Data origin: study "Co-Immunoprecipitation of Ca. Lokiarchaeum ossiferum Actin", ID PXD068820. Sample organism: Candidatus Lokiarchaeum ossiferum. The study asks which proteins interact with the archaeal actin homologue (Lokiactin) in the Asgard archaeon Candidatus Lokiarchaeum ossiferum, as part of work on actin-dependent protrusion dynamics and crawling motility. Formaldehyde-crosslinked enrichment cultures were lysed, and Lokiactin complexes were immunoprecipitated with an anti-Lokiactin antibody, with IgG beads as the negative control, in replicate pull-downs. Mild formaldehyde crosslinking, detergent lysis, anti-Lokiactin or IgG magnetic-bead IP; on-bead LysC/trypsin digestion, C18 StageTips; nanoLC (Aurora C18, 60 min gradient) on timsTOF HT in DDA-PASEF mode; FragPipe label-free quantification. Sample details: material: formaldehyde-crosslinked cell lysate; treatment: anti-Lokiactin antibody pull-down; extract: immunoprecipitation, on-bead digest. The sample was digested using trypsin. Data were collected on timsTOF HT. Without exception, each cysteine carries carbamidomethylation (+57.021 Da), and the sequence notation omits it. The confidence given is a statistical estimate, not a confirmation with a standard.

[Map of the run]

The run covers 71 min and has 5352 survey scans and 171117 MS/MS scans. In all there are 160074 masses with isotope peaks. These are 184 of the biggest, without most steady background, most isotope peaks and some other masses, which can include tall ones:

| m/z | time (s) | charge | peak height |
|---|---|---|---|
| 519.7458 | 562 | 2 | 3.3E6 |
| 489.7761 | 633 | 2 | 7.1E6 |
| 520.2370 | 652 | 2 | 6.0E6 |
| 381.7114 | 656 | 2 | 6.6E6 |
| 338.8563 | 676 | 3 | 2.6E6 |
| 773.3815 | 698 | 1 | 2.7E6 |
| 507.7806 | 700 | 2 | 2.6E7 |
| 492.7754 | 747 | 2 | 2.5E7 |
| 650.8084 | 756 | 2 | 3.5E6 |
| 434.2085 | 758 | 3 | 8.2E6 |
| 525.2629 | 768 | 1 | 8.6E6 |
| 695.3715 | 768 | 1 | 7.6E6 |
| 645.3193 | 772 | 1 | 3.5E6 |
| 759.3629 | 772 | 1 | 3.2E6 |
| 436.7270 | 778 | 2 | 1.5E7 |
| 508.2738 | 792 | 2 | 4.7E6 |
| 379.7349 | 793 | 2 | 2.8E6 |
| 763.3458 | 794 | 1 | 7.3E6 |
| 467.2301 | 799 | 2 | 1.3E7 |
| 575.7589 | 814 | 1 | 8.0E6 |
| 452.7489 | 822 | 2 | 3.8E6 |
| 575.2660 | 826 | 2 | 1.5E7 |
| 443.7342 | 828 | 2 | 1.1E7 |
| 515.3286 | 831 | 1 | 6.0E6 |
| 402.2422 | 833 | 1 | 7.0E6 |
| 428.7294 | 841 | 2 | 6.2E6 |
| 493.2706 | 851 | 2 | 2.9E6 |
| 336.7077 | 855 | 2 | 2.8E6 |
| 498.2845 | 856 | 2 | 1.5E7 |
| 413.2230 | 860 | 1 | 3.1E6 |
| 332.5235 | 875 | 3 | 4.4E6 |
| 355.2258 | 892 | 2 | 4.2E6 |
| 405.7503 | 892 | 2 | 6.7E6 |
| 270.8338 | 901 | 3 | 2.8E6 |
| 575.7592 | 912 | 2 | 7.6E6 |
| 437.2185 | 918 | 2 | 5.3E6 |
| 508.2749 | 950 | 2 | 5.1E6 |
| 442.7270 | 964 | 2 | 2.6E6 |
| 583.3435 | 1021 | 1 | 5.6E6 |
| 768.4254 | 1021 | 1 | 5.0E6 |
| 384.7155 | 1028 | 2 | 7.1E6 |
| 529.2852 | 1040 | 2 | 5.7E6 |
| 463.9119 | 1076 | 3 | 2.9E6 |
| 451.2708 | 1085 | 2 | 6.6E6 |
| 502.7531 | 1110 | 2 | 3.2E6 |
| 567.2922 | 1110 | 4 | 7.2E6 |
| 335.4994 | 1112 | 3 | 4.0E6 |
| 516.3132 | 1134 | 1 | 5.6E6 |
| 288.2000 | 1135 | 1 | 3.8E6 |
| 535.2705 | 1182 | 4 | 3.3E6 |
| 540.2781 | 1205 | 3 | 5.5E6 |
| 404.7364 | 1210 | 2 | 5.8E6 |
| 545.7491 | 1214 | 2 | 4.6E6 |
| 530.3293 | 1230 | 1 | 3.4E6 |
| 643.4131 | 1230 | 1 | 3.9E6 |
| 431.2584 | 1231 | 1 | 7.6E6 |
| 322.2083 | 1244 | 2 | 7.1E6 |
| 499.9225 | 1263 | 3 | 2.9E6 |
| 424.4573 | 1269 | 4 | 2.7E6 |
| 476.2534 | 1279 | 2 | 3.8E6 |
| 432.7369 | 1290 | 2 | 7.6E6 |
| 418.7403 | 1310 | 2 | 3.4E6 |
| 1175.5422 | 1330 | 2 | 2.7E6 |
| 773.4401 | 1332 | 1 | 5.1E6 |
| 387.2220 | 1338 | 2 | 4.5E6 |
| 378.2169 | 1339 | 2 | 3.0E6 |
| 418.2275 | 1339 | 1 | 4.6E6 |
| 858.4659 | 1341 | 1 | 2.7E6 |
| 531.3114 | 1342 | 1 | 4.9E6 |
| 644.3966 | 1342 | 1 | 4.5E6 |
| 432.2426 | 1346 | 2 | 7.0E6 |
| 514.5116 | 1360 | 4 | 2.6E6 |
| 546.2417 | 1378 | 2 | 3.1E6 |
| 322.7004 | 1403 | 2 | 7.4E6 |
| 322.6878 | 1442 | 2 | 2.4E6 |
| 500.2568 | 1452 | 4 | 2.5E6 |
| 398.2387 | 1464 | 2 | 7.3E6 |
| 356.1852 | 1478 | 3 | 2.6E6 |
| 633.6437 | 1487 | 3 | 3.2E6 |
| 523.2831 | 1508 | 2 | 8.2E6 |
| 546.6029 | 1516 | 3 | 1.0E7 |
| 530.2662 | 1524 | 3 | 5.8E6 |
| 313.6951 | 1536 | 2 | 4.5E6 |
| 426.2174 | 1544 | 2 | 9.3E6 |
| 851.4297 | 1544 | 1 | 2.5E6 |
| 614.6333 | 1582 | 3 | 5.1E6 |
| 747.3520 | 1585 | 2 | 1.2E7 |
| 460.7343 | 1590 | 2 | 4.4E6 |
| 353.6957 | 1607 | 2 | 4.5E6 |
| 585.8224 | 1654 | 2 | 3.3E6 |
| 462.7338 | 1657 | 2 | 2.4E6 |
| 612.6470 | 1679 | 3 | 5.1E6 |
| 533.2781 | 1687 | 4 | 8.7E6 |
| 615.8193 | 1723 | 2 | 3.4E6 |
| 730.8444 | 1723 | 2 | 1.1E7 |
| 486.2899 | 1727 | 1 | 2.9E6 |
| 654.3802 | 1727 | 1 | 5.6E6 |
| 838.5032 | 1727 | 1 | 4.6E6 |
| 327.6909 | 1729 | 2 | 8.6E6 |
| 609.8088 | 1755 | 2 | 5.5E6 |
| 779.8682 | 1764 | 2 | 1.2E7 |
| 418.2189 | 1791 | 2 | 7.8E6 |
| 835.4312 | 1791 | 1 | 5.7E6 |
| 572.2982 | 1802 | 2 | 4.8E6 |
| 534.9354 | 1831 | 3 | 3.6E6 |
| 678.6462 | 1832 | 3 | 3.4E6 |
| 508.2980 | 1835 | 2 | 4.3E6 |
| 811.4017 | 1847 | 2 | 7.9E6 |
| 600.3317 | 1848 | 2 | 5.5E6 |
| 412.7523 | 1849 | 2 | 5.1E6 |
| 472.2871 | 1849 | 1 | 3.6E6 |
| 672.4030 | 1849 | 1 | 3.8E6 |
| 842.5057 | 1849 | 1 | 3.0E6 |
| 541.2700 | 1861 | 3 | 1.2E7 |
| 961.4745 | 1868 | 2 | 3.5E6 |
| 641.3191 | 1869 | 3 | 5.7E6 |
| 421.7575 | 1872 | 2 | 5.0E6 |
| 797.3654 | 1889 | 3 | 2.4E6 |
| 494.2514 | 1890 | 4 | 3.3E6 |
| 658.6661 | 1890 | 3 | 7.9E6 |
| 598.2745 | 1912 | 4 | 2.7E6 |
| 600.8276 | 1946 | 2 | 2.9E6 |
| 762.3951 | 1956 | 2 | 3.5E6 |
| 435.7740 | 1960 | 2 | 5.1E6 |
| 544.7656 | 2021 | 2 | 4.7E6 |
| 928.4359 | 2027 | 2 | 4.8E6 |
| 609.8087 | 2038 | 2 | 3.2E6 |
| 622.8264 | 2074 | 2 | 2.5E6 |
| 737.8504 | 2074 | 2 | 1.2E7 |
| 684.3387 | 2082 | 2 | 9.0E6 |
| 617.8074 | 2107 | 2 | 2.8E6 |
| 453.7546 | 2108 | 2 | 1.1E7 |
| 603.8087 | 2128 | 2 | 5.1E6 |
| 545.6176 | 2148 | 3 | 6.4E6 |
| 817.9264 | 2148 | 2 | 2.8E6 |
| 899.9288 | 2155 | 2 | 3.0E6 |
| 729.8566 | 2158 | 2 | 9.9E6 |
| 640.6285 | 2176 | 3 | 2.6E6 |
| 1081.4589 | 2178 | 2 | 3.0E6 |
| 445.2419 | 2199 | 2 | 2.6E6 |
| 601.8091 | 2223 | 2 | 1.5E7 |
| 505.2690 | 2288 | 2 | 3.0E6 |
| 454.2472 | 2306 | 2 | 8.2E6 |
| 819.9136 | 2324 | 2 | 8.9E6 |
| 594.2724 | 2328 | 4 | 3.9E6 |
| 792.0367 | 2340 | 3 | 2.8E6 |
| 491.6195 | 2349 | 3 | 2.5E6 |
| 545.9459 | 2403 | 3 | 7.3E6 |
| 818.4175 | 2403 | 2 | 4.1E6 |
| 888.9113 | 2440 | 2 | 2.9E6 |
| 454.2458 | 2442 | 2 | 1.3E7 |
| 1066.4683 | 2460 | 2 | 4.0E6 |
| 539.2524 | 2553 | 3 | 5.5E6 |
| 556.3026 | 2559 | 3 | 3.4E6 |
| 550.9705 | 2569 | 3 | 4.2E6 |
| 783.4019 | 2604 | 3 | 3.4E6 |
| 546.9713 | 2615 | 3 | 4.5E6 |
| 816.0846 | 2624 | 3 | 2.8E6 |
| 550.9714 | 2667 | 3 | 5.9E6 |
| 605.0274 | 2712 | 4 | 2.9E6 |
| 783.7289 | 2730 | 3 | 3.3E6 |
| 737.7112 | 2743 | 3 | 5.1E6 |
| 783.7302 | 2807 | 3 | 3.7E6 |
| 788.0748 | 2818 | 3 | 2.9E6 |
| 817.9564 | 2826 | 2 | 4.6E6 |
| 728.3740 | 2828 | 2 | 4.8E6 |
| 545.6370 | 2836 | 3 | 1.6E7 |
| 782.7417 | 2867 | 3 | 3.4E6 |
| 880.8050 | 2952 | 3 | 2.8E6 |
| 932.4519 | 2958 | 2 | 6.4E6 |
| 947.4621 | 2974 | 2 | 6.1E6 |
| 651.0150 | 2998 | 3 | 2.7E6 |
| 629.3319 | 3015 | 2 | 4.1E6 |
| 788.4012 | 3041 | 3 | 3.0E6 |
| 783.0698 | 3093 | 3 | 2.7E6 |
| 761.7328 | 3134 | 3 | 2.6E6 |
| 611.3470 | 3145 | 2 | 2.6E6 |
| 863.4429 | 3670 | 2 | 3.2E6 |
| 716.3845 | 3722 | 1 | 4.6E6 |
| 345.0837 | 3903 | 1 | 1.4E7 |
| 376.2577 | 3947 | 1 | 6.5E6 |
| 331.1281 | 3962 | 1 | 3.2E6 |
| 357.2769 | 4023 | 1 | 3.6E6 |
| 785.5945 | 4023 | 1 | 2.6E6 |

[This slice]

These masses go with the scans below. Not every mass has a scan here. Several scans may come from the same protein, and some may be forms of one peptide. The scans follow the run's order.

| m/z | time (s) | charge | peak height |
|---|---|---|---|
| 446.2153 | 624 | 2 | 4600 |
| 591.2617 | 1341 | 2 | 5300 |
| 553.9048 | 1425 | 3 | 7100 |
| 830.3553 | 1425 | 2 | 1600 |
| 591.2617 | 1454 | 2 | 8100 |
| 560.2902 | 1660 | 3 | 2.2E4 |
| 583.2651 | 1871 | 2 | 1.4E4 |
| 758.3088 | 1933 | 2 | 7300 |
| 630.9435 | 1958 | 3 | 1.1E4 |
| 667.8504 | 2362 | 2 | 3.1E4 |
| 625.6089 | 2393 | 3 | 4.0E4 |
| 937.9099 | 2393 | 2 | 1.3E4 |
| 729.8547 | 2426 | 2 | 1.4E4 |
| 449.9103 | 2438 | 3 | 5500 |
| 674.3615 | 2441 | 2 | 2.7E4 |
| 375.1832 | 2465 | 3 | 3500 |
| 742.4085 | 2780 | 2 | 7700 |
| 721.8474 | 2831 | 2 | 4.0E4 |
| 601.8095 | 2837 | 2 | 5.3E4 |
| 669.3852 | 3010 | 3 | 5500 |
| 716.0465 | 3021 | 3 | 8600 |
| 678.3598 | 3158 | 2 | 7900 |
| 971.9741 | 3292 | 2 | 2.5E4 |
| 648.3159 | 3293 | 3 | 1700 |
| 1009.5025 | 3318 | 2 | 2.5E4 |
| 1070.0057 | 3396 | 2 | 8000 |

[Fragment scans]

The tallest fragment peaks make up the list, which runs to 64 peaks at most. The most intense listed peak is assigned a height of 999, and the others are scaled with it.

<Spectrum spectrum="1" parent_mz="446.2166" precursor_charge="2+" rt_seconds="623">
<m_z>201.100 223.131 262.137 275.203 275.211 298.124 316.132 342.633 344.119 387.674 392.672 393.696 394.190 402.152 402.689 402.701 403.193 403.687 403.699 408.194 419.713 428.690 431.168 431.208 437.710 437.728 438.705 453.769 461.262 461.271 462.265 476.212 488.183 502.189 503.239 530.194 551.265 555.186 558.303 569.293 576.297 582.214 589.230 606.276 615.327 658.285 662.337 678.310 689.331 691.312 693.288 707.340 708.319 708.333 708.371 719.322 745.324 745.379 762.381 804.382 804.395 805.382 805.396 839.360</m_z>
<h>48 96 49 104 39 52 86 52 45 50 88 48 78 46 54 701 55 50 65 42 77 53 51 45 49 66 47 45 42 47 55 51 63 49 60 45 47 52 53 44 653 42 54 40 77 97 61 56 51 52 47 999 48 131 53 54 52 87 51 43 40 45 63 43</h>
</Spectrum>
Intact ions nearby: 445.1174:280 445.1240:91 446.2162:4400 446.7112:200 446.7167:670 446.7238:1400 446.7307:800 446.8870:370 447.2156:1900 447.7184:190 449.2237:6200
Matched peaks: y2 +KK at 275.211; y4 +GE at 461.271; y5 +D at 576.297; y6 +M at 707.340; y7 +P at 804.395; y7++ at 402.701; b3 +SPM at 316.132; b5 +DG at 488.183; b7 +EK at 745.324; y6-H2O at 689.331; y7-H2O++ at 393.696; y7-NH3++ at 394.190; b3-H2O at 298.124; precursor-NH3++ at 437.710; int. PMDGE at 530.194; int. PMDGEK at 658.285
First choice: SPMDGEKK (confidence 0.99)
Source protein: pyruvate, phosphate dikinase (NEF87_001511, A0ABY6HRP1)

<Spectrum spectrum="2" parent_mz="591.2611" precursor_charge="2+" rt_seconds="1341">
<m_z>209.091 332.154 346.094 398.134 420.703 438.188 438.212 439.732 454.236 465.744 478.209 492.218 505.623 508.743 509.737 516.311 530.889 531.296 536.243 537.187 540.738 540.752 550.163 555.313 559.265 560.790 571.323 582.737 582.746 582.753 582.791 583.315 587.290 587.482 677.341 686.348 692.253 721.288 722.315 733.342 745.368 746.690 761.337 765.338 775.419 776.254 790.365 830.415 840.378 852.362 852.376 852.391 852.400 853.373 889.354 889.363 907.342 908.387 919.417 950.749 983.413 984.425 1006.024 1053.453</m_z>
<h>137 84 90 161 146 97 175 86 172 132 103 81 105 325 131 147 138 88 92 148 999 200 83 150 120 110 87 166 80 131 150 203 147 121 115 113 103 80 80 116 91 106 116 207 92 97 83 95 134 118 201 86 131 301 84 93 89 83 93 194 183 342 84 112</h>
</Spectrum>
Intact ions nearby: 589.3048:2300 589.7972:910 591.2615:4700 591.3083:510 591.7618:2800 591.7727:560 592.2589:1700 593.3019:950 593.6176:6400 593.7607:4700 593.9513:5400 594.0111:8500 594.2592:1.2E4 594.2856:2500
Matched peaks: y6 at 765.338; y7 +S at 852.376; y8 +M at 983.413; y8++ at 492.218; y9++ +P at 540.738; b8 at 907.342; y8-CH4SO at 919.417; b7-H2O at 776.254; b8-H2O at 889.354; precursor-CH4SO++ at 559.265; precursor-NH3++ at 582.746
First choice: TPMSM(+15.99)DDLQK (confidence 0.98)
Source protein: pyruvate, phosphate dikinase (NEF87_001511, A0ABY6HRP1)

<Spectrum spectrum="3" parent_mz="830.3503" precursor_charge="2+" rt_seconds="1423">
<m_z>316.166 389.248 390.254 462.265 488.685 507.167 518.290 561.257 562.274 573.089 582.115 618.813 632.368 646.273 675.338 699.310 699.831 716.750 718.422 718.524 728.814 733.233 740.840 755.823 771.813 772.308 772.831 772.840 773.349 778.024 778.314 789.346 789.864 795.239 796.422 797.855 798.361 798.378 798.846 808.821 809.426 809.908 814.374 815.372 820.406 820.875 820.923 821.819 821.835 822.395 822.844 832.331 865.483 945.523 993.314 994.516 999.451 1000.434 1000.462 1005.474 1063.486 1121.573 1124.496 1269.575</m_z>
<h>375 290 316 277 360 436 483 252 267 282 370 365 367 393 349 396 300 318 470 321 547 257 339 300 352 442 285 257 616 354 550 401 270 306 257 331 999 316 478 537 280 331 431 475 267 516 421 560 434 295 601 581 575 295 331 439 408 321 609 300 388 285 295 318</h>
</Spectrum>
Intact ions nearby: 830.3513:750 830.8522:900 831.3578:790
Matched peaks: y3 +NKK at 389.248; y4 +E at 518.290; y6 +TV at 718.422; y7 +F at 865.483; y8 +E at 994.516; y10 +DC at 1269.575; y11++ +Q at 699.310; y12++ +M(+15.99) at 772.840; b6 at 795.239; y12-CH4SO++ at 740.840; precursor-NH3++ at 821.835
First choice: DM(+15.99)QDCEFTVENKK (confidence 0.99)
Source protein: pyruvate, phosphate dikinase (NEF87_001511, A0ABY6HRP1)

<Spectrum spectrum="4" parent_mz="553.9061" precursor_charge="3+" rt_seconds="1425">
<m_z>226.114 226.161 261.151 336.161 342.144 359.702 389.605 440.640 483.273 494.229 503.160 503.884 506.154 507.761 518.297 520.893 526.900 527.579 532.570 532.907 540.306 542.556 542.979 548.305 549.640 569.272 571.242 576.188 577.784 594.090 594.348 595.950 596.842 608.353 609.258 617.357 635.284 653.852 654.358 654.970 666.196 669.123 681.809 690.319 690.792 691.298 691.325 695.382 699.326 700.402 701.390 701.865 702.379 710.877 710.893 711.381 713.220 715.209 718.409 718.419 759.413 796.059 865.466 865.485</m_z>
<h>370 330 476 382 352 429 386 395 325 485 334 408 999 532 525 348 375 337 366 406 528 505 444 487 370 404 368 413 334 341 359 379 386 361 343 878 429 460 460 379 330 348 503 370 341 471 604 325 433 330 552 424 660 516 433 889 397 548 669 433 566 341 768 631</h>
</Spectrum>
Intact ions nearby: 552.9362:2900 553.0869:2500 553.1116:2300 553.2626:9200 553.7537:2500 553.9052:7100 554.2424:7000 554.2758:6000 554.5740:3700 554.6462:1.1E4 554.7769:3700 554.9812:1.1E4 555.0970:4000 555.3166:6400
The same neutral mass as scan 3, in a different charge state and at about the same time. Recurring here: scan 3's y4, y6, y7 and y11++.
Matched peaks: y4 at 518.297; y5 +V at 617.357; y6 +T at 718.409; y6++ at 359.702; y7 +F at 865.485; y9++ +CE at 577.784; y10++ +D at 635.284; y11++ +Q at 699.326; b4 at 506.154; b5 +C at 666.196; y6-H2O at 700.402; y6-NH3 at 701.390; y9-NH3++ at 569.272; y11-H2O++ at 690.319; precursor-CH4SO+++ at 532.570; precursor-CH4SO+++ isotope at 532.907
First choice: DM(+15.99)QDCEFTVENKK (confidence 0.99)
Source protein: pyruvate, phosphate dikinase (NEF87_001511, A0ABY6HRP1)

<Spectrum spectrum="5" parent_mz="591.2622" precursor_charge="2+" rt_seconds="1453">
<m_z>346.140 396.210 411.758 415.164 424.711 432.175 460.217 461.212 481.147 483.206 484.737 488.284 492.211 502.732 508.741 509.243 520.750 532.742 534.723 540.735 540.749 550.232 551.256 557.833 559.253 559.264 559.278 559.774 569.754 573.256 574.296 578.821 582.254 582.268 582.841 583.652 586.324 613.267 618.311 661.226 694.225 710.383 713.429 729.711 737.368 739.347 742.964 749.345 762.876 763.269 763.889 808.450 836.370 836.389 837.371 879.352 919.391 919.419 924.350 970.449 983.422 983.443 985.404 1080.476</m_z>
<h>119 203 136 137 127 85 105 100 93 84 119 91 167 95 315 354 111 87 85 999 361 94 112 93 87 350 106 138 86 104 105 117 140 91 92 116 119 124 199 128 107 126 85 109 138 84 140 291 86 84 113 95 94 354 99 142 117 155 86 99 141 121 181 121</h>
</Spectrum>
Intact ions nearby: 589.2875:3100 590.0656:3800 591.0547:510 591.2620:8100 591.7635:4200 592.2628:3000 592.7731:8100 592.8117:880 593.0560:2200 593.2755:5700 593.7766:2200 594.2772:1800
The same precursor as scan 2, but 2 min later. A modification may sit on another residue here, which would move the fragments between the two sites. The peaks in common include that scan's y8, y8++ and y9++.
Matched peaks: y5 at 618.311; y6 +M at 749.345; y7 +S at 836.389; y8 +M(+15.99) at 983.422; y8++ at 492.211; y9 +P at 1080.476; y9++ at 540.735; b3 +TPM(+15.99) at 346.140; y8-CH4SO at 919.419; y8-H2O++ at 483.206; y9-CH4SO++ at 508.741; b4-H2O at 415.164; b6-H2O at 661.226; precursor-CH4SO++ at 559.264; precursor-H2O++ at 582.254; y9-CH4SO++ isotope at 509.243
First choice: TPM(+15.99)SMDDLQK (confidence 0.99)
Source protein: pyruvate, phosphate dikinase (NEF87_001511, A0ABY6HRP1)

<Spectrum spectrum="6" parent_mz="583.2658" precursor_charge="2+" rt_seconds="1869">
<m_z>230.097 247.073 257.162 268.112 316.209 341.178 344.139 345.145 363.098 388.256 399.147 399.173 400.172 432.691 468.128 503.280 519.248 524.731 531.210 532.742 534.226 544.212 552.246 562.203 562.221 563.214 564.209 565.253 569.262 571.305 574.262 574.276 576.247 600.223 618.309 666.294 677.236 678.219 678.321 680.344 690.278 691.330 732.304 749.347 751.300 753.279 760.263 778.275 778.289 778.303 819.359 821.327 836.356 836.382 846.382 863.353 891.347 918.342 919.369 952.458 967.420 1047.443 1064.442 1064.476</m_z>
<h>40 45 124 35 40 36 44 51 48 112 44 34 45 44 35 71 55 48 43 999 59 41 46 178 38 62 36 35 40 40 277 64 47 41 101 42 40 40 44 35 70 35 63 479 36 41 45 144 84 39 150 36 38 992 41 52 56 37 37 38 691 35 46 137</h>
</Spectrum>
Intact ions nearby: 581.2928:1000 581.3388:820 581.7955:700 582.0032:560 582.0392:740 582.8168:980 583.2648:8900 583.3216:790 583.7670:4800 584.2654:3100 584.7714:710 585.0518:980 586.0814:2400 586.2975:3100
Relative to scan 2, this peptide measures about 15.99 Da lighter. Moved by the same mass, divided by the ion's charge: scan 2's y6 to 749.347, y7 to 836.382, y8 to 967.420, y9++ to 532.742.
Matched peaks: y3 +LQK at 388.256; y4 +D at 503.280; y5 +D at 618.309; y6 +M at 749.347; y7 +S at 836.382; y8 +M at 967.420; y9 +P at 1064.476; y9++ at 532.742; b7 at 778.275; y2-H2O at 257.162; y7-NH3 at 819.359; y9-NH3 at 1047.443; b4-H2O at 399.173; b7-H2O at 760.263; precursor-H2O++ at 574.262; int. MD at 247.073; int. PMSMD at 562.203
First choice: TPMSMDDLQK (confidence 0.99)
Source protein: pyruvate, phosphate dikinase (NEF87_001511, A0ABY6HRP1)

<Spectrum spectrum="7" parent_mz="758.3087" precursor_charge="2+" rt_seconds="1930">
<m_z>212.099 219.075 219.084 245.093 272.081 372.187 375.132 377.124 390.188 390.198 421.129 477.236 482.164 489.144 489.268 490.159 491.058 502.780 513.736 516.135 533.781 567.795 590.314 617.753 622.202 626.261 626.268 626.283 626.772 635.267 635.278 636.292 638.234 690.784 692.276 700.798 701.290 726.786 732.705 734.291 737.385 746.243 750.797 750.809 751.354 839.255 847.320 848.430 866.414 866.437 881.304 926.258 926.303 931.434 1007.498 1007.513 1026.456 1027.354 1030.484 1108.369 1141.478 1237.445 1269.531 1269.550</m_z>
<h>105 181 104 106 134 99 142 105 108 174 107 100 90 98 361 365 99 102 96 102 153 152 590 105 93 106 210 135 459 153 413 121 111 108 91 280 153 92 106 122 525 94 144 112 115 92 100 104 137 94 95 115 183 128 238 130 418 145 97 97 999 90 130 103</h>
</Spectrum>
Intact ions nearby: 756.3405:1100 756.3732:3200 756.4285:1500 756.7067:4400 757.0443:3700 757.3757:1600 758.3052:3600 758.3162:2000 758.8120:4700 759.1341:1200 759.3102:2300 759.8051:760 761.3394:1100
Matched peaks: y3 +ENK at 390.198; y4 +V at 489.268; y5 +T at 590.314; y6 +F at 737.385; y7 +E at 866.414; y8 +C at 1026.456; y8++ at 513.736; y9 +D at 1141.478; y10 +Q at 1269.550; y10++ at 635.278; y11++ +M at 700.798; b3 +DMQ at 375.132; b4 +D at 490.159; b7 +CEF at 926.303; b8 +T at 1027.354; y3-H2O at 372.187; y7-H2O at 848.430; y10-H2O++ at 626.268; y10-NH3++ at 626.772; y11-NH3++ at 692.276; b10-H2O at 1237.445; int. EFTV at 477.236
First choice: DMQDCEFTVENK (confidence 0.99)
Source protein: pyruvate, phosphate dikinase (NEF87_001511, A0ABY6HRP1)

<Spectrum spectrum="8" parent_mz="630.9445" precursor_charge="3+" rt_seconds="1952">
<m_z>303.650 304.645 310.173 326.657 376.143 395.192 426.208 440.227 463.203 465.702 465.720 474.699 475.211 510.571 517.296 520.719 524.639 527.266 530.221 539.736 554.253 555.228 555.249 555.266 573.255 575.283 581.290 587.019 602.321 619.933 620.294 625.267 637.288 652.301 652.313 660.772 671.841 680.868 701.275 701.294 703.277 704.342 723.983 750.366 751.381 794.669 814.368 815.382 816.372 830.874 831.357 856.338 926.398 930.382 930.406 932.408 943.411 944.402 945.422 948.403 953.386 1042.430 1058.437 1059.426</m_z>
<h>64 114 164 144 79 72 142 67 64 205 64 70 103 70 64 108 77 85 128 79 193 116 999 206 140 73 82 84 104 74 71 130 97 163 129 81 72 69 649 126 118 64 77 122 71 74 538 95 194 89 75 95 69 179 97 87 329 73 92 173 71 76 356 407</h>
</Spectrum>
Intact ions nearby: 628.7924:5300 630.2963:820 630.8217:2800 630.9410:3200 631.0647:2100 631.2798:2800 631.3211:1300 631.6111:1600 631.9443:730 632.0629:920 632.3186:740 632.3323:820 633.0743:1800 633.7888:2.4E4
Matched peaks: y2 +YK at 310.173; y4 +ED at 554.253; y5 +M(+15.99) at 701.275; y6 +I at 814.368; y7 +E at 943.411; y8 +D at 1058.437; y13++ at 830.874; b5 at 573.255; b8 +PYD at 948.403; b8++ at 474.699; y6-CH4SO at 750.366; y7-NH3 at 926.398; y7-H2O++ at 463.203; y8-H2O++ at 520.719; b4-H2O at 426.208; b5-H2O at 555.249; b6-H2O at 652.301; b6-H2O++ at 326.657; b7-H2O at 815.382; b8-H2O at 930.406; b8-H2O++ at 465.702; b9-H2O at 1059.426; b9-H2O++ at 530.221; b11-NH3++ at 660.772; precursor-NH3+++ at 625.267; int. GREP at 440.227
First choice: ETGREPYDEIM(+15.99)EDYK (confidence 0.99)
Source protein: pyruvate, phosphate dikinase (NEF87_001511, A0ABY6HRP1)

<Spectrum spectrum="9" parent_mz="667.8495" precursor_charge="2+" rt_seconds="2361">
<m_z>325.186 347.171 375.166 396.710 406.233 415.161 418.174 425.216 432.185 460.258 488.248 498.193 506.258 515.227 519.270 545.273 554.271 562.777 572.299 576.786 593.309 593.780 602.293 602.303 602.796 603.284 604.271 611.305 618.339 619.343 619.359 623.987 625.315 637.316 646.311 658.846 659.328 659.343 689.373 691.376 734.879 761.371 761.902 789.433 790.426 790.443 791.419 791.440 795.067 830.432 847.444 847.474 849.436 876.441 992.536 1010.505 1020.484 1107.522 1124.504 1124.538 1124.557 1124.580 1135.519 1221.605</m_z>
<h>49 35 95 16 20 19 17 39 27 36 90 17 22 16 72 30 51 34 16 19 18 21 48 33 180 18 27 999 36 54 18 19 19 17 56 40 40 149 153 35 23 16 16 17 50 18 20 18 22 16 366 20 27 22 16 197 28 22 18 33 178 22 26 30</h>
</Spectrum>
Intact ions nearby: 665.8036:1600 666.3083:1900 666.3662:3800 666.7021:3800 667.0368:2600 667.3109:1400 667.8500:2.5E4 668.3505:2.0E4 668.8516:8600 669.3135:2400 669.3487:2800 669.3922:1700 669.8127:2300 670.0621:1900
Matched peaks: y4 at 519.270; y5 +V at 618.339; y6 +A at 689.373; y7 +T at 790.426; y8 +G at 847.444; y9 +Y at 1010.505; y10 +N at 1124.557; y10++ at 562.777; y11 +P at 1221.605; y11++ at 611.305; b3 +IPN at 325.186; b4 +Y at 488.248; b5 +G at 545.273; b6 +T at 646.311; y8-NH3 at 830.432; y10-NH3 at 1107.522; y10-NH3++ at 554.271; y11-H2O++ at 602.303; y11-NH3++ at 602.796; a4 at 460.258; precursor-H2O++ at 658.846; precursor-NH3++ at 659.328; int. PNY at 375.166; int. PNYG at 432.185; int. PNYGTA at 604.271
First choice: IPNYGTAVNVMR (confidence 0.99)
Source protein: pyruvate, phosphate dikinase (NEF87_001511, A0ABY6HRP1)

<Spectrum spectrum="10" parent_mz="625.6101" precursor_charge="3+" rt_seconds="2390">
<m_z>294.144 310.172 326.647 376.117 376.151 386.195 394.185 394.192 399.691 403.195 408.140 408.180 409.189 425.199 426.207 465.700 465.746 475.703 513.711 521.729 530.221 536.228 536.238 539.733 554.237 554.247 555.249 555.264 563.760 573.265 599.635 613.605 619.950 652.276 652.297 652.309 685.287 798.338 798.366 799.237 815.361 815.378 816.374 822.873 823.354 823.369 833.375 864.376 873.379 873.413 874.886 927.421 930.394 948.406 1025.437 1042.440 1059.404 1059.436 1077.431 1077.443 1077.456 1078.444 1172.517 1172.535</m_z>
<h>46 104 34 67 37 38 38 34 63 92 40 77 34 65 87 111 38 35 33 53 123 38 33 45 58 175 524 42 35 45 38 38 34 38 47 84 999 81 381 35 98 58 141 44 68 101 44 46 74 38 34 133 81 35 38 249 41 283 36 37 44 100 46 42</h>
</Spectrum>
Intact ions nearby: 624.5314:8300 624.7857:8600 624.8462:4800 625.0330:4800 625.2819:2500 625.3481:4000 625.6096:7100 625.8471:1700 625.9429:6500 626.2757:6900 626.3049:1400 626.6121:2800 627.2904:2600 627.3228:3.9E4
Against scan 8, this peptide measures about 16.00 Da lighter. Shared peaks include scan 8's b5, b8, y2 and y4. Moved by the same mass, divided by the ion's charge: that scan's y5 to 685.287, y6 to 798.366, y7 to 927.421, y8 to 1042.440, y13++ to 822.873.
Matched peaks: y2 +YK at 310.172; y3 +D at 425.199; y4 +E at 554.247; y5 +M at 685.287; y6 +I at 798.366; y6++ at 399.691; y7 +E at 927.421; y8 +D at 1042.440; y8++ at 521.729; y13++ at 822.873; y14++ +T at 873.379; b5 at 573.265; b7 +PY at 833.375; b8 +D at 948.406; b9 +E at 1077.443; y3-NH3 at 408.180; y4-H2O at 536.238; y14-H2O++ at 864.376; b4-H2O at 426.207; b5-H2O at 555.249; b6-H2O at 652.309; b7-H2O at 815.361; b8-H2O at 930.394; b8-H2O++ at 465.700; b9-H2O at 1059.436; b9-H2O++ at 530.221; b10-H2O at 1172.517; b11-H2O++ at 652.276; int. MED at 376.117; int. PYD at 376.151; int. YDE at 408.140
First choice: ETGREPYDEIMEDYK (confidence 0.99)
Source protein: pyruvate, phosphate dikinase (NEF87_001511, A0ABY6HRP1)

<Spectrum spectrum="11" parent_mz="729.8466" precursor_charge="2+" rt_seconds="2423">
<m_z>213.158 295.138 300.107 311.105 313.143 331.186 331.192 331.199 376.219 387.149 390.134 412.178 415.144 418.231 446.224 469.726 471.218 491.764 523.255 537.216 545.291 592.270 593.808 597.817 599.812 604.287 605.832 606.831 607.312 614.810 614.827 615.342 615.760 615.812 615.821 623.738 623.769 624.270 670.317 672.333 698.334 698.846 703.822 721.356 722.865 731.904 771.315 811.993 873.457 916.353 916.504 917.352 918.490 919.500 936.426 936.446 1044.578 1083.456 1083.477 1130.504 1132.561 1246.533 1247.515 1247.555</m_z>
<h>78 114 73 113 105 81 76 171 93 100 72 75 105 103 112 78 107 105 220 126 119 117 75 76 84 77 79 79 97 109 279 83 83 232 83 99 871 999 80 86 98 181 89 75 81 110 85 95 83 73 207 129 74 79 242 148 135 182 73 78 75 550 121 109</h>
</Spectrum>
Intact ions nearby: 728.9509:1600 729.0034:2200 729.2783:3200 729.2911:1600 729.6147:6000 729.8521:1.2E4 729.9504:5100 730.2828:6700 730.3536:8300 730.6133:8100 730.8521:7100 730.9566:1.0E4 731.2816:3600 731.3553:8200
Matched peaks: y3 +PSK at 331.199; y4 +D at 446.224; y5 +V at 545.291; y8 +FDE at 936.426; y9 +M(+15.99) at 1083.456; y10 +Y at 1246.533; y10++ at 623.769; b2 +IV at 213.158; b3 +Y at 376.219; b4 +M(+15.99) at 523.255; b5 +F at 670.317; b6-CH4SO at 721.356; y10++ isotope at 624.270
First choice: IVYM(+15.99)FDEVDPSK (confidence 0.99)
Source protein: pyruvate, phosphate dikinase (NEF87_001511, A0ABY6HRP1)

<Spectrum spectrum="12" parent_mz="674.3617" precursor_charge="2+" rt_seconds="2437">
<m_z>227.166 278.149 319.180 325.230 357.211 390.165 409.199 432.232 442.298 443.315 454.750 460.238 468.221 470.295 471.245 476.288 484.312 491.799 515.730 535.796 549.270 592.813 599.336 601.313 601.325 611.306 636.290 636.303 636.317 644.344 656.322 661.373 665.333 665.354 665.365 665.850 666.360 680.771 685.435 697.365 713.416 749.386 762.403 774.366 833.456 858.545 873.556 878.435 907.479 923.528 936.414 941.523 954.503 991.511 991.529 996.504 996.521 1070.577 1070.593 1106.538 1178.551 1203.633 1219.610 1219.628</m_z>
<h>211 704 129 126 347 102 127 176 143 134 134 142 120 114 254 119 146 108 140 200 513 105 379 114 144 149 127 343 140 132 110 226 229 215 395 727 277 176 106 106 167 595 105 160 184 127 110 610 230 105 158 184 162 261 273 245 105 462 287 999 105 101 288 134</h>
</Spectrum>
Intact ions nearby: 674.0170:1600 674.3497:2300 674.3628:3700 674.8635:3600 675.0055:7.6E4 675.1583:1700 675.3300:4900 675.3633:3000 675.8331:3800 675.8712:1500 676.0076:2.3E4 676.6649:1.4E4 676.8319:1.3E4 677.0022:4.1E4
Matched peaks: y2 +MK at 278.149; y5 +AAE at 549.270; y6 +S at 636.303; y7 +L at 749.386; y8 +E at 878.435; y9 +I at 991.511; y10 +D at 1106.538; y11 +L at 1219.628; b3 +KLD at 357.211; b4 +I at 470.295; b5 +E at 599.336; b9 at 941.523; b10 +E at 1070.577; b10++ at 535.796; b11++ +M at 601.313; y3-NH3 at 390.165; b9-H2O at 923.528; precursor-H2O++ at 665.354; precursor-NH3++ at 665.850; int. LDIE at 471.245
First choice: KLDIELSAAEMK (confidence 0.99)
Source protein: pyruvate, phosphate dikinase (NEF87_001511, A0ABY6HRP1)

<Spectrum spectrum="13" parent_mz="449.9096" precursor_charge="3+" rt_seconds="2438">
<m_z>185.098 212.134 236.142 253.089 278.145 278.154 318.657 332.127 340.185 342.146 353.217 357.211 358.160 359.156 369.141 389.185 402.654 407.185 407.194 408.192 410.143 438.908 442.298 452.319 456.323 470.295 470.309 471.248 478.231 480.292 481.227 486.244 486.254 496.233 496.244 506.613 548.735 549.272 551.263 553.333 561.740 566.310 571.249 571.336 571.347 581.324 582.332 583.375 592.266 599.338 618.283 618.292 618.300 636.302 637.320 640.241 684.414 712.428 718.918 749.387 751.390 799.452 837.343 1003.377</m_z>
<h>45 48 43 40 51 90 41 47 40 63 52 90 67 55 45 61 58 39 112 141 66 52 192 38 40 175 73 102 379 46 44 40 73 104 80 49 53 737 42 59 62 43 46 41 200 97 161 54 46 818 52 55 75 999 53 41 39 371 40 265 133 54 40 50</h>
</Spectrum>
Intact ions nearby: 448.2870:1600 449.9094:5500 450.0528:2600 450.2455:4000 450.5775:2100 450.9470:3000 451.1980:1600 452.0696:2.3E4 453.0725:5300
Same neutral mass as scan 12, at another charge and at about the same time. Shared peaks include that scan's b3, b4, b5, y2, y5, y6 and y7.
Matched peaks: y2 +MK at 278.154; y3 +E at 407.194; y4 +A at 478.231; y5 +A at 549.272; y6 +S at 636.302; y6++ at 318.657; y7 +L at 749.387; b3 +KLD at 357.211; b4 +I at 470.295; b5 +E at 599.338; b6 +L at 712.428; b7 +S at 799.452; y3-H2O at 389.185; y6-H2O at 618.292; b3-NH3 at 340.185; b5-H2O at 581.324; a5 at 571.347; int. AEM at 332.127; int. DIE at 358.160; int. SAAE at 359.156; int. LDIE at 471.248
First choice: KLDIELSAAEMK (confidence 0.99)
Source protein: pyruvate, phosphate dikinase (NEF87_001511, A0ABY6HRP1)

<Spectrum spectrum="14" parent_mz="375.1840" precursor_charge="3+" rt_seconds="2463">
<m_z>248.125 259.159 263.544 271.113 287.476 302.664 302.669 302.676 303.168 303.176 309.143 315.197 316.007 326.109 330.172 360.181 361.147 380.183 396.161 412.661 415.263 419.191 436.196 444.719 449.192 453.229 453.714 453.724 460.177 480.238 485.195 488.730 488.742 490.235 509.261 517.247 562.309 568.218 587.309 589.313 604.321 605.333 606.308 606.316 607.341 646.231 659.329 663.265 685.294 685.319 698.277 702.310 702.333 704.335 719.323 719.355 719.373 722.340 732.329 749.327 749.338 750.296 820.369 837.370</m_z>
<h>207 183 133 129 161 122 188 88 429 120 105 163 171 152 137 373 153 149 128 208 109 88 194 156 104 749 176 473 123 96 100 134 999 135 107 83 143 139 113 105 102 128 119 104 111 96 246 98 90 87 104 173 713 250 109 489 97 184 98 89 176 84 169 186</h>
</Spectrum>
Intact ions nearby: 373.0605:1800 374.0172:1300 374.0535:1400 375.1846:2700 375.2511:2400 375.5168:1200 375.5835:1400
Matched peaks: y4 at 604.321; y4++ at 302.669; y5 +D at 719.355; y5++ at 360.181; y6++ +W at 453.229; y7++ +A at 488.742; y4-NH3 at 587.309; y5-NH3 at 702.333
First choice: FAWDSWRR (confidence 0.95)
Source protein: pyruvate, phosphate dikinase (NEF87_001511, A0ABY6HRP1)

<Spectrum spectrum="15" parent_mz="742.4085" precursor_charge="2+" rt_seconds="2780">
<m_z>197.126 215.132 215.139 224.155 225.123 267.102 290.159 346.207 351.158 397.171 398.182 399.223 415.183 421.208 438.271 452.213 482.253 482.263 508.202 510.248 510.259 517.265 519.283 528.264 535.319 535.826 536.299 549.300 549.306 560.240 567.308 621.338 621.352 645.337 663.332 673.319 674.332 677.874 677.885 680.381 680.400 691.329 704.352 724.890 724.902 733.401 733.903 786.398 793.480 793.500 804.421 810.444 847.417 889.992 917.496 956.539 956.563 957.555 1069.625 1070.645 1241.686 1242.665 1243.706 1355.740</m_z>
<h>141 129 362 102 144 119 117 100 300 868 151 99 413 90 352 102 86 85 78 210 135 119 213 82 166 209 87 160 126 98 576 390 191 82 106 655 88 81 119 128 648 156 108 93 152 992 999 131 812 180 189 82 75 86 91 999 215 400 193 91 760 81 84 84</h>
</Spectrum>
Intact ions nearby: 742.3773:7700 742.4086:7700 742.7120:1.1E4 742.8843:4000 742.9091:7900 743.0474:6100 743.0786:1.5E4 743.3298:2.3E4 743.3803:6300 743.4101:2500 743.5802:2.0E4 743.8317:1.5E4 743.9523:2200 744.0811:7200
Matched peaks: y3 +YKK at 438.271; y4 +E at 567.308; y5 +I at 680.400; y6 +L at 793.480; y7 +Y at 956.539; y8 +L at 1069.625; y8++ at 535.319; y10 +GD at 1241.686; y10++ at 621.338; y11++ +L at 677.885; b4 at 415.183; b5 +L at 528.264; b6 +Y at 691.329; b7 +L at 804.421; b8 +I at 917.496; y4-H2O at 549.306; b2-H2O at 225.123; b4-H2O at 397.171; b5-H2O at 510.259; b6-H2O at 673.319; b7-H2O at 786.398; a2 at 215.139; a6 at 663.332; precursor-H2O++ at 733.401; precursor-NH3++ at 733.903; int. LGDL at 399.223; int. EYK at 421.208; int. YLIE at 519.283; y8++ isotope at 535.826
First choice: ELGDLYLIEYKK (confidence 0.99)
Source protein: pyruvate, phosphate dikinase (NEF87_001511, A0ABY6HRP1)

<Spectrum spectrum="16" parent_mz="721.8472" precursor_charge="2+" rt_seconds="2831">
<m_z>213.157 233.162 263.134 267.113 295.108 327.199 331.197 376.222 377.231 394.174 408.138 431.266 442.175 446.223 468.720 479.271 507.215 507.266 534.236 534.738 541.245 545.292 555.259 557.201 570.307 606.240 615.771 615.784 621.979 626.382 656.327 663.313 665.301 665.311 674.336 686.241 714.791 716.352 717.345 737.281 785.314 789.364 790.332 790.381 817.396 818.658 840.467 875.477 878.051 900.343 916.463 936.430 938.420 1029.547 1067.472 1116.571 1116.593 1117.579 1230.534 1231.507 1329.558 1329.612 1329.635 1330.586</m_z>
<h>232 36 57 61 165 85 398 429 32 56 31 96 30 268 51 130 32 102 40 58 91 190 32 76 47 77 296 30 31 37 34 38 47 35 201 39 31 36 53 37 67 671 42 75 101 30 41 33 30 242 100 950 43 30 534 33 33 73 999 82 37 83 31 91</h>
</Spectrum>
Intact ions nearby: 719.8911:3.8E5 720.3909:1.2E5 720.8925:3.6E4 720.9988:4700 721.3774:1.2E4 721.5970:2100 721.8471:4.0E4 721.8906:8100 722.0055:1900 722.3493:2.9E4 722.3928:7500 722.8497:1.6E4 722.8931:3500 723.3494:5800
Against scan 11, the neutral mass is about 16.00 Da lighter. The peaks in common include scan 11's b2, b3, y3, y4, y5 and y8. Shifted by that mass, divided by the ion's charge: that scan's b4 to 507.266, y9 to 1067.472, y10 to 1230.534, y10++ to 615.771.
Matched peaks: y3 +PSK at 331.197; y4 +D at 446.223; y5 +V at 545.292; y6 +E at 674.336; y7 +D at 789.364; y8 +F at 936.430; y8++ at 468.720; y9 +M at 1067.472; y9++ at 534.236; y10 +Y at 1230.534; y10++ at 615.771; y11 +V at 1329.612; y11++ at 665.301; b2 +IV at 213.157; b3 +Y at 376.222; b4 +M at 507.266; y6-H2O at 656.327; a4 at 479.271; int. VYMF at 541.245
First choice: IVYMFDEVDPSK (confidence 0.99)
Source protein: pyruvate, phosphate dikinase (NEF87_001511, A0ABY6HRP1)

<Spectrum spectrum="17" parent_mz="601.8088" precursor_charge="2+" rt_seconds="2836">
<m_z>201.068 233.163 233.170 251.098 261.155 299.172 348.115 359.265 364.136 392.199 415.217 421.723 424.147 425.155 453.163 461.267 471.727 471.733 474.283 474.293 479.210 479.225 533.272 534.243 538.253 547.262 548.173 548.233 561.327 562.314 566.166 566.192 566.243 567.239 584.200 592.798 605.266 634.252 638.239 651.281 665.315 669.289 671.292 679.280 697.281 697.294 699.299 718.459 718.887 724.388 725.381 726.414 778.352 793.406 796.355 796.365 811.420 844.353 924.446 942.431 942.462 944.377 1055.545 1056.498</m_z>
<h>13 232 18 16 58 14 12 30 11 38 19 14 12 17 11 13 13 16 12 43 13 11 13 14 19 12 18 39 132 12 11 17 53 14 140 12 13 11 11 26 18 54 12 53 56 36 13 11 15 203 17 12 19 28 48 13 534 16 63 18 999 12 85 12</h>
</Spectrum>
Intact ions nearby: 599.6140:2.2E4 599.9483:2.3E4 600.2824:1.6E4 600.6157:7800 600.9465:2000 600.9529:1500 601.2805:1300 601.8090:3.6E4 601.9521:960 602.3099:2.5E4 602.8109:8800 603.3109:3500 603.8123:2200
Matched peaks: y3 +IVK at 359.265; y4 +D at 474.293; y5 +S at 561.327; y6 +Y at 724.388; y7 +S at 811.420; y8 +M at 942.462; y8++ at 471.733; y9 +I at 1055.545; b3 +FIM at 392.199; b7 at 844.353; b9 +IV at 1056.498; y7-H2O at 793.406; y8-H2O at 924.446; a2 at 233.163; precursor-H2O++ at 592.798; int. SDIV at 415.217; int. SYSD at 453.163; int. YSDI at 479.210
First choice: FIMSYSDIVK (confidence 0.99)
Source protein: pyruvate, phosphate dikinase (NEF87_001511, A0ABY6HRP1)

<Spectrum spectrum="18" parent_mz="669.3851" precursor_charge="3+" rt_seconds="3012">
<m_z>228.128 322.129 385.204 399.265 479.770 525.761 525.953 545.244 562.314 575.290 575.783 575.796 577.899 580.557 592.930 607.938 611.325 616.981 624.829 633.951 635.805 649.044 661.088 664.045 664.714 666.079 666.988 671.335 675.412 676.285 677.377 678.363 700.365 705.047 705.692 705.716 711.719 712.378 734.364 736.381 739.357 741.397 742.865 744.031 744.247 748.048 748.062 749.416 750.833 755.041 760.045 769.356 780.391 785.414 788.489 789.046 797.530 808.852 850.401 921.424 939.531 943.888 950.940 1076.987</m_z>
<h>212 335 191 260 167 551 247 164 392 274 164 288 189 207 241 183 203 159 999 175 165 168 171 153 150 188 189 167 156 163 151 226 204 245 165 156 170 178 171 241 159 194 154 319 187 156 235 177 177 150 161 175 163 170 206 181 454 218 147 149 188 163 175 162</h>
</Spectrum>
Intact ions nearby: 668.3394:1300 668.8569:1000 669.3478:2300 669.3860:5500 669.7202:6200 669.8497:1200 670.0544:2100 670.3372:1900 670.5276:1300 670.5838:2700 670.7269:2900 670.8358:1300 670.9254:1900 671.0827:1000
Matched peaks: y7 at 797.530; y7++ at 399.265; y17++ at 939.531
First choice: KSGYVFGDINKPLLLSVR (confidence 0.60)
Source protein: pyruvate, phosphate dikinase (NEF87_001511, A0ABY6HRP1), if the peptide is right

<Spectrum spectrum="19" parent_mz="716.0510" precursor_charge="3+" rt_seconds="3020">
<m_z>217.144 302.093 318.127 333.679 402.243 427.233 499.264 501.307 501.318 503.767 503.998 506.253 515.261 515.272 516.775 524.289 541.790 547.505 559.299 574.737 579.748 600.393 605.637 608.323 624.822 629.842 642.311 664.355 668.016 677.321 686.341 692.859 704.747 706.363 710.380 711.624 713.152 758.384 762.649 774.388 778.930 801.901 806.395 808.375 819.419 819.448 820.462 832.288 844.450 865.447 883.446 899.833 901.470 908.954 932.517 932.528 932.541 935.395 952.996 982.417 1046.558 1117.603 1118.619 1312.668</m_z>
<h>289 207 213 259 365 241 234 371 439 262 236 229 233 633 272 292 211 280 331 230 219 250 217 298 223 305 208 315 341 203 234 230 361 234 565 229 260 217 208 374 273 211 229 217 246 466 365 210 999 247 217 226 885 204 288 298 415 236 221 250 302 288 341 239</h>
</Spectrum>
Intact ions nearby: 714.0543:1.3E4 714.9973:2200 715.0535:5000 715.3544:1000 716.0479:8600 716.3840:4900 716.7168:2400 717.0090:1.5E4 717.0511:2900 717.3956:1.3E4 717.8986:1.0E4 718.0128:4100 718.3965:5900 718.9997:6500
Matched peaks: y4 at 402.243; y5 +V at 501.318; y6 +V at 600.393; y8 +ED at 844.450; y9 +G at 901.470; y10++ +Q at 515.272; y13++ +INA at 664.355; y18++ at 952.996; b5 at 559.299; b6 +F at 706.363; b7 +L at 819.448; b8 +I at 932.528; b9 +N at 1046.558; b10 +A at 1117.603; y9-H2O at 883.446; y11-H2O++ at 541.790; precursor-NH3+++ at 710.380; int. INAQ at 427.233
First choice: KIMGEFLINAQGEDVVAGVR (confidence 0.99)
Source protein: pyruvate, phosphate dikinase (NEF87_001511, A0ABY6HRP1)

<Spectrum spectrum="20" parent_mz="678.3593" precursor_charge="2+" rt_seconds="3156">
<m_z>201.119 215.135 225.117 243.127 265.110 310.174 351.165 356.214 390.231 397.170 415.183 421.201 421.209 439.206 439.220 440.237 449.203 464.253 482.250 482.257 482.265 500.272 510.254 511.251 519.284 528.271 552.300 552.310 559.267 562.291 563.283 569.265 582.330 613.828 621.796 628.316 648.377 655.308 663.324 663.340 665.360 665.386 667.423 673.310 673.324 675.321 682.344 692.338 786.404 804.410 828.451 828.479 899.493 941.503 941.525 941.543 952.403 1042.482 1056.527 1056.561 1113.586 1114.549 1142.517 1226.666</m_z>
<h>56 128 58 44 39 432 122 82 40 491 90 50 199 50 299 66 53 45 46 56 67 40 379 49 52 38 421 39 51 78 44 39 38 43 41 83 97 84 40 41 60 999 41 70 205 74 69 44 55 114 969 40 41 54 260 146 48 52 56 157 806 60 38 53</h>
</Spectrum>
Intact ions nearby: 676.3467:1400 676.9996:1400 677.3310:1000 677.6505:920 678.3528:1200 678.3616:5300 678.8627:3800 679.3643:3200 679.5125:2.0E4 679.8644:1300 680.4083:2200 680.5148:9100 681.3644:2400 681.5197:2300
Relative to scan 15, this peptide measures about 128.10 Da lighter. The peaks in common include scan 15's b4, b5 and b7. Moved by the same mass: that scan's y3 to 310.174 (y2 here), y4 to 439.220 (y3 here), y5 to 552.300 (y4 here), y6 to 665.386 (y5 here), y7 to 828.451 (y6 here).
Matched peaks: y2 +YK at 310.174; y3 +E at 439.220; y4 +I at 552.300; y5 +L at 665.386; y6 +Y at 828.451; y7 +L at 941.543; y8 +D at 1056.561; y9 +G at 1113.586; y10 +L at 1226.666; y10++ at 613.828; b4 at 415.183; b5 +L at 528.271; b7 +YL at 804.410; y3-H2O at 421.209; b4-H2O at 397.170; b5-H2O at 510.254; b6-H2O at 673.324; b7-H2O at 786.404; b8-H2O at 899.493; a5 at 500.272; int. GDLY at 449.203; int. YLIE at 519.284
First choice: ELGDLYLIEYK (confidence 0.99)
Source protein: pyruvate, phosphate dikinase (NEF87_001511, A0ABY6HRP1)

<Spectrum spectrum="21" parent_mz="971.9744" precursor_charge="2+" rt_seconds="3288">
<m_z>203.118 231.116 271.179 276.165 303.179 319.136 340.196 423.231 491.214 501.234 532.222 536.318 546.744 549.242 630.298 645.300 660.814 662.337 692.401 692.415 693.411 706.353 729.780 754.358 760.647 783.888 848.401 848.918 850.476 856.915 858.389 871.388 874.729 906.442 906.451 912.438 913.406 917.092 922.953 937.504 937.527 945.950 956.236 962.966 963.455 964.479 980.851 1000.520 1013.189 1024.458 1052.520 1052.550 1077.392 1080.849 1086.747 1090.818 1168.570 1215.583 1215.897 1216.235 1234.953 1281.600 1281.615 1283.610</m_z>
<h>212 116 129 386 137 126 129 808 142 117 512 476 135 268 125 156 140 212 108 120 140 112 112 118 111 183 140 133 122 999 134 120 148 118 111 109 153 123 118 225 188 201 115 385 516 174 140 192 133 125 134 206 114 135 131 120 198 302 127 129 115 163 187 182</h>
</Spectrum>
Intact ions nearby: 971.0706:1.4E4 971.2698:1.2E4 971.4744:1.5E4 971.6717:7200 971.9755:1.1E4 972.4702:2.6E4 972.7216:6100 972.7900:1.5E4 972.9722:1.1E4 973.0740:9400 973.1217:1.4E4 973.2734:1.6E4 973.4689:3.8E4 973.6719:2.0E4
Matched peaks: y2 +TR at 276.165; y3 +F at 423.231; y4 +L at 536.318; y6 +GV at 692.415; y8 +GT at 850.476; y9 +S at 937.504; y10 +D at 1052.550; y12 +ND at 1281.600; y16++ at 856.915; y17++ +V at 906.451; b2 +MV at 231.116; b5 +FGN at 549.242; b6 +L at 662.337; y16-NH3++ at 848.401; b5-NH3 at 532.222; b6-NH3 at 645.300; a2 at 203.118; precursor-H2O++ at 962.966; precursor-NH3++ at 963.455
First choice: MVFGNLNDDSGTGVLFTR (confidence 0.99)
Source protein: pyruvate, phosphate dikinase (NEF87_001511, A0ABY6HRP1)

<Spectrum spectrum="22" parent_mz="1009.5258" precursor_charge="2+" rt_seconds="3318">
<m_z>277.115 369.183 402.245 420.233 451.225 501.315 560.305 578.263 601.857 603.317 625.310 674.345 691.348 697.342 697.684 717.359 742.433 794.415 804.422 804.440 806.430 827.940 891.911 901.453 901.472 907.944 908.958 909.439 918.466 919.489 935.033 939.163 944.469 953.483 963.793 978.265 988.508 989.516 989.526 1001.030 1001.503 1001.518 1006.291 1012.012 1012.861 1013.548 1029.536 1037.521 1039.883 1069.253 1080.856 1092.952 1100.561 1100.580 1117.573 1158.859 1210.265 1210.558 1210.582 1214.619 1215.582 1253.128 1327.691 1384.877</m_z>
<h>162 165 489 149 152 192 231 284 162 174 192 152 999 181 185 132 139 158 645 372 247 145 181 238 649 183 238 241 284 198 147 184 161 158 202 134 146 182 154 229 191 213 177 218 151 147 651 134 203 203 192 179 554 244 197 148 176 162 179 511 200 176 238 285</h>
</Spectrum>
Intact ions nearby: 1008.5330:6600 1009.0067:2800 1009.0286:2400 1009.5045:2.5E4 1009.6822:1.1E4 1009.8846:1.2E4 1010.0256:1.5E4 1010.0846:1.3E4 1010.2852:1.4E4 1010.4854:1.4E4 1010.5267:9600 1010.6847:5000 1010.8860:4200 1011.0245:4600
Relative to scan 19, the neutral mass is about 128.09 Da lighter. The peaks in common include that scan's y4, y5 and y9. Moved by the same mass: that scan's b6 to 578.263 (b5 here), b7 to 691.348 (b6 here), b8 to 804.440 (b7 here), b9 to 918.466 (b8 here), b10 to 989.516 (b9 here).
Matched peaks: y4 at 402.245; y5 +V at 501.315; y9 at 901.472; y10 +Q at 1029.536; y11 +A at 1100.561; y12 +N at 1214.619; y13 +I at 1327.691; y15++ +FL at 794.415; b5 at 578.263; b6 +L at 691.348; b7 +I at 804.440; b8 +N at 918.466; b9 +A at 989.516; b10 +Q at 1117.573; y18-NH3++ at 944.469; b8-NH3 at 901.453
First choice: IMGEFLINAQGEDVVAGVR (confidence 0.99)
Source protein: pyruvate, phosphate dikinase (NEF87_001511, A0ABY6HRP1)

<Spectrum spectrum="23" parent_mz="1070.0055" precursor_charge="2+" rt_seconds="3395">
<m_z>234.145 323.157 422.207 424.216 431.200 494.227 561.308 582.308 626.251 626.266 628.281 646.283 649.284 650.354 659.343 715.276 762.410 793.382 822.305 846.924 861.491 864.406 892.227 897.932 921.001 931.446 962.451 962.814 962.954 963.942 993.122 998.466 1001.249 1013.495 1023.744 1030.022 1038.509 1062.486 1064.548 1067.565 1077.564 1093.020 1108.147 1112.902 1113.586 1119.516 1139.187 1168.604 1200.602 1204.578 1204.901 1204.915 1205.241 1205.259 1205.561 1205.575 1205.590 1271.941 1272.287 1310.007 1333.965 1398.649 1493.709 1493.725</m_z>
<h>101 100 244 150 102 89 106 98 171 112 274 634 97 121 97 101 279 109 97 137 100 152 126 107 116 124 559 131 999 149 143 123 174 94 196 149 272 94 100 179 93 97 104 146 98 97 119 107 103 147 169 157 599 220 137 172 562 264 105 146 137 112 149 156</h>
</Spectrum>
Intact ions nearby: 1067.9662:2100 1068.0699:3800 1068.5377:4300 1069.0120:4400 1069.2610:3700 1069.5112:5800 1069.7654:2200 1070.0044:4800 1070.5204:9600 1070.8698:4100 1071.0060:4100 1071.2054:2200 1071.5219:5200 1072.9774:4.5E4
Matched peaks: y2 +SK at 234.145; y4 +GM at 422.207; y7 +LNL at 762.410; y8 +V at 861.491; y10 +DT at 1077.564; y14 at 1493.709; y16++ +SM(+15.99) at 864.406; y18++ +PV at 962.451; b7 at 646.283; b7-H2O at 628.281; y18++ isotope at 962.954
First choice: SGAPVSM(+15.99)PGMMDTVLNLGMSK (confidence 0.90)
Source protein: pyruvate, phosphate dikinase (NEF87_001511, A0ABY6HRP1)

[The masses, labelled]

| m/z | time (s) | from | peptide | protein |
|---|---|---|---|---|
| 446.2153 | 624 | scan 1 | SPMDGEKK | pyruvate, phosphate dikinase (A0ABY6HRP1) |
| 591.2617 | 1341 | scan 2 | TPMSM(+15.99)DDLQK | pyruvate, phosphate dikinase (A0ABY6HRP1) |
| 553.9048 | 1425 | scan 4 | DM(+15.99)QDCEFTVENKK | pyruvate, phosphate dikinase (A0ABY6HRP1) |
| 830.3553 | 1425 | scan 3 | DM(+15.99)QDCEFTVENKK | pyruvate, phosphate dikinase (A0ABY6HRP1) |
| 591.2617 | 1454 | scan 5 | TPM(+15.99)SMDDLQK | pyruvate, phosphate dikinase (A0ABY6HRP1) |
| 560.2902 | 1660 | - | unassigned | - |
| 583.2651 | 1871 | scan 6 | TPMSMDDLQK | pyruvate, phosphate dikinase (A0ABY6HRP1) |
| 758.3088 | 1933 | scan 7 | DMQDCEFTVENK | pyruvate, phosphate dikinase (A0ABY6HRP1) |
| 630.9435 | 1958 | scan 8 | ETGREPYDEIM(+15.99)EDYK | pyruvate, phosphate dikinase (A0ABY6HRP1) |
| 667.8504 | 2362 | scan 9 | IPNYGTAVNVMR | pyruvate, phosphate dikinase (A0ABY6HRP1) |
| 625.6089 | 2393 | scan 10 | ETGREPYDEIMEDYK | pyruvate, phosphate dikinase (A0ABY6HRP1) |
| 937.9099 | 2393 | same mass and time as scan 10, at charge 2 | ETGREPYDEIMEDYK | pyruvate, phosphate dikinase (A0ABY6HRP1) |
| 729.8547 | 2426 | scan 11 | IVYM(+15.99)FDEVDPSK | pyruvate, phosphate dikinase (A0ABY6HRP1) |
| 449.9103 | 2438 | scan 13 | KLDIELSAAEMK | pyruvate, phosphate dikinase (A0ABY6HRP1) |
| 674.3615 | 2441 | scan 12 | KLDIELSAAEMK | pyruvate, phosphate dikinase (A0ABY6HRP1) |
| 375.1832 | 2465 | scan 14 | FAWDSWRR | pyruvate, phosphate dikinase (A0ABY6HRP1) |
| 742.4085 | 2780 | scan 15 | ELGDLYLIEYKK | pyruvate, phosphate dikinase (A0ABY6HRP1) |
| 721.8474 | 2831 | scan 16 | IVYMFDEVDPSK | pyruvate, phosphate dikinase (A0ABY6HRP1) |
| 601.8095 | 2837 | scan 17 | FIMSYSDIVK | pyruvate, phosphate dikinase (A0ABY6HRP1) |
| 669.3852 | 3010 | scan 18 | KSGYVFGDINKPLLLSVR (uncertain) | pyruvate, phosphate dikinase (A0ABY6HRP1), if the peptide is right |
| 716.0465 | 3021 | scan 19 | KIMGEFLINAQGEDVVAGVR | pyruvate, phosphate dikinase (A0ABY6HRP1) |
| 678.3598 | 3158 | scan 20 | ELGDLYLIEYK | pyruvate, phosphate dikinase (A0ABY6HRP1) |
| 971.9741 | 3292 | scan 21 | MVFGNLNDDSGTGVLFTR | pyruvate, phosphate dikinase (A0ABY6HRP1) |
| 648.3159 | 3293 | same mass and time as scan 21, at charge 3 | MVFGNLNDDSGTGVLFTR | pyruvate, phosphate dikinase (A0ABY6HRP1) |
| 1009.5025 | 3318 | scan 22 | IMGEFLINAQGEDVVAGVR | pyruvate, phosphate dikinase (A0ABY6HRP1) |
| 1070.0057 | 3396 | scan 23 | SGAPVSM(+15.99)PGMMDTVLNLGMSK | pyruvate, phosphate dikinase (A0ABY6HRP1) |

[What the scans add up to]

- Scans 1, 2, 3, 4, 5, 6, 7, 8, 9, 10, 11, 12, 13, 14, 15, 16, 17, 19, 20, 21, 22 and 23: 16 peptides of pyruvate, phosphate dikinase (NEF87_001511, A0ABY6HRP1). These scans cover residues 6-17, 101-121, 134-166, 172-195, 234-300 and 322-334 of its 894 residues. Scan 18 may belong here too.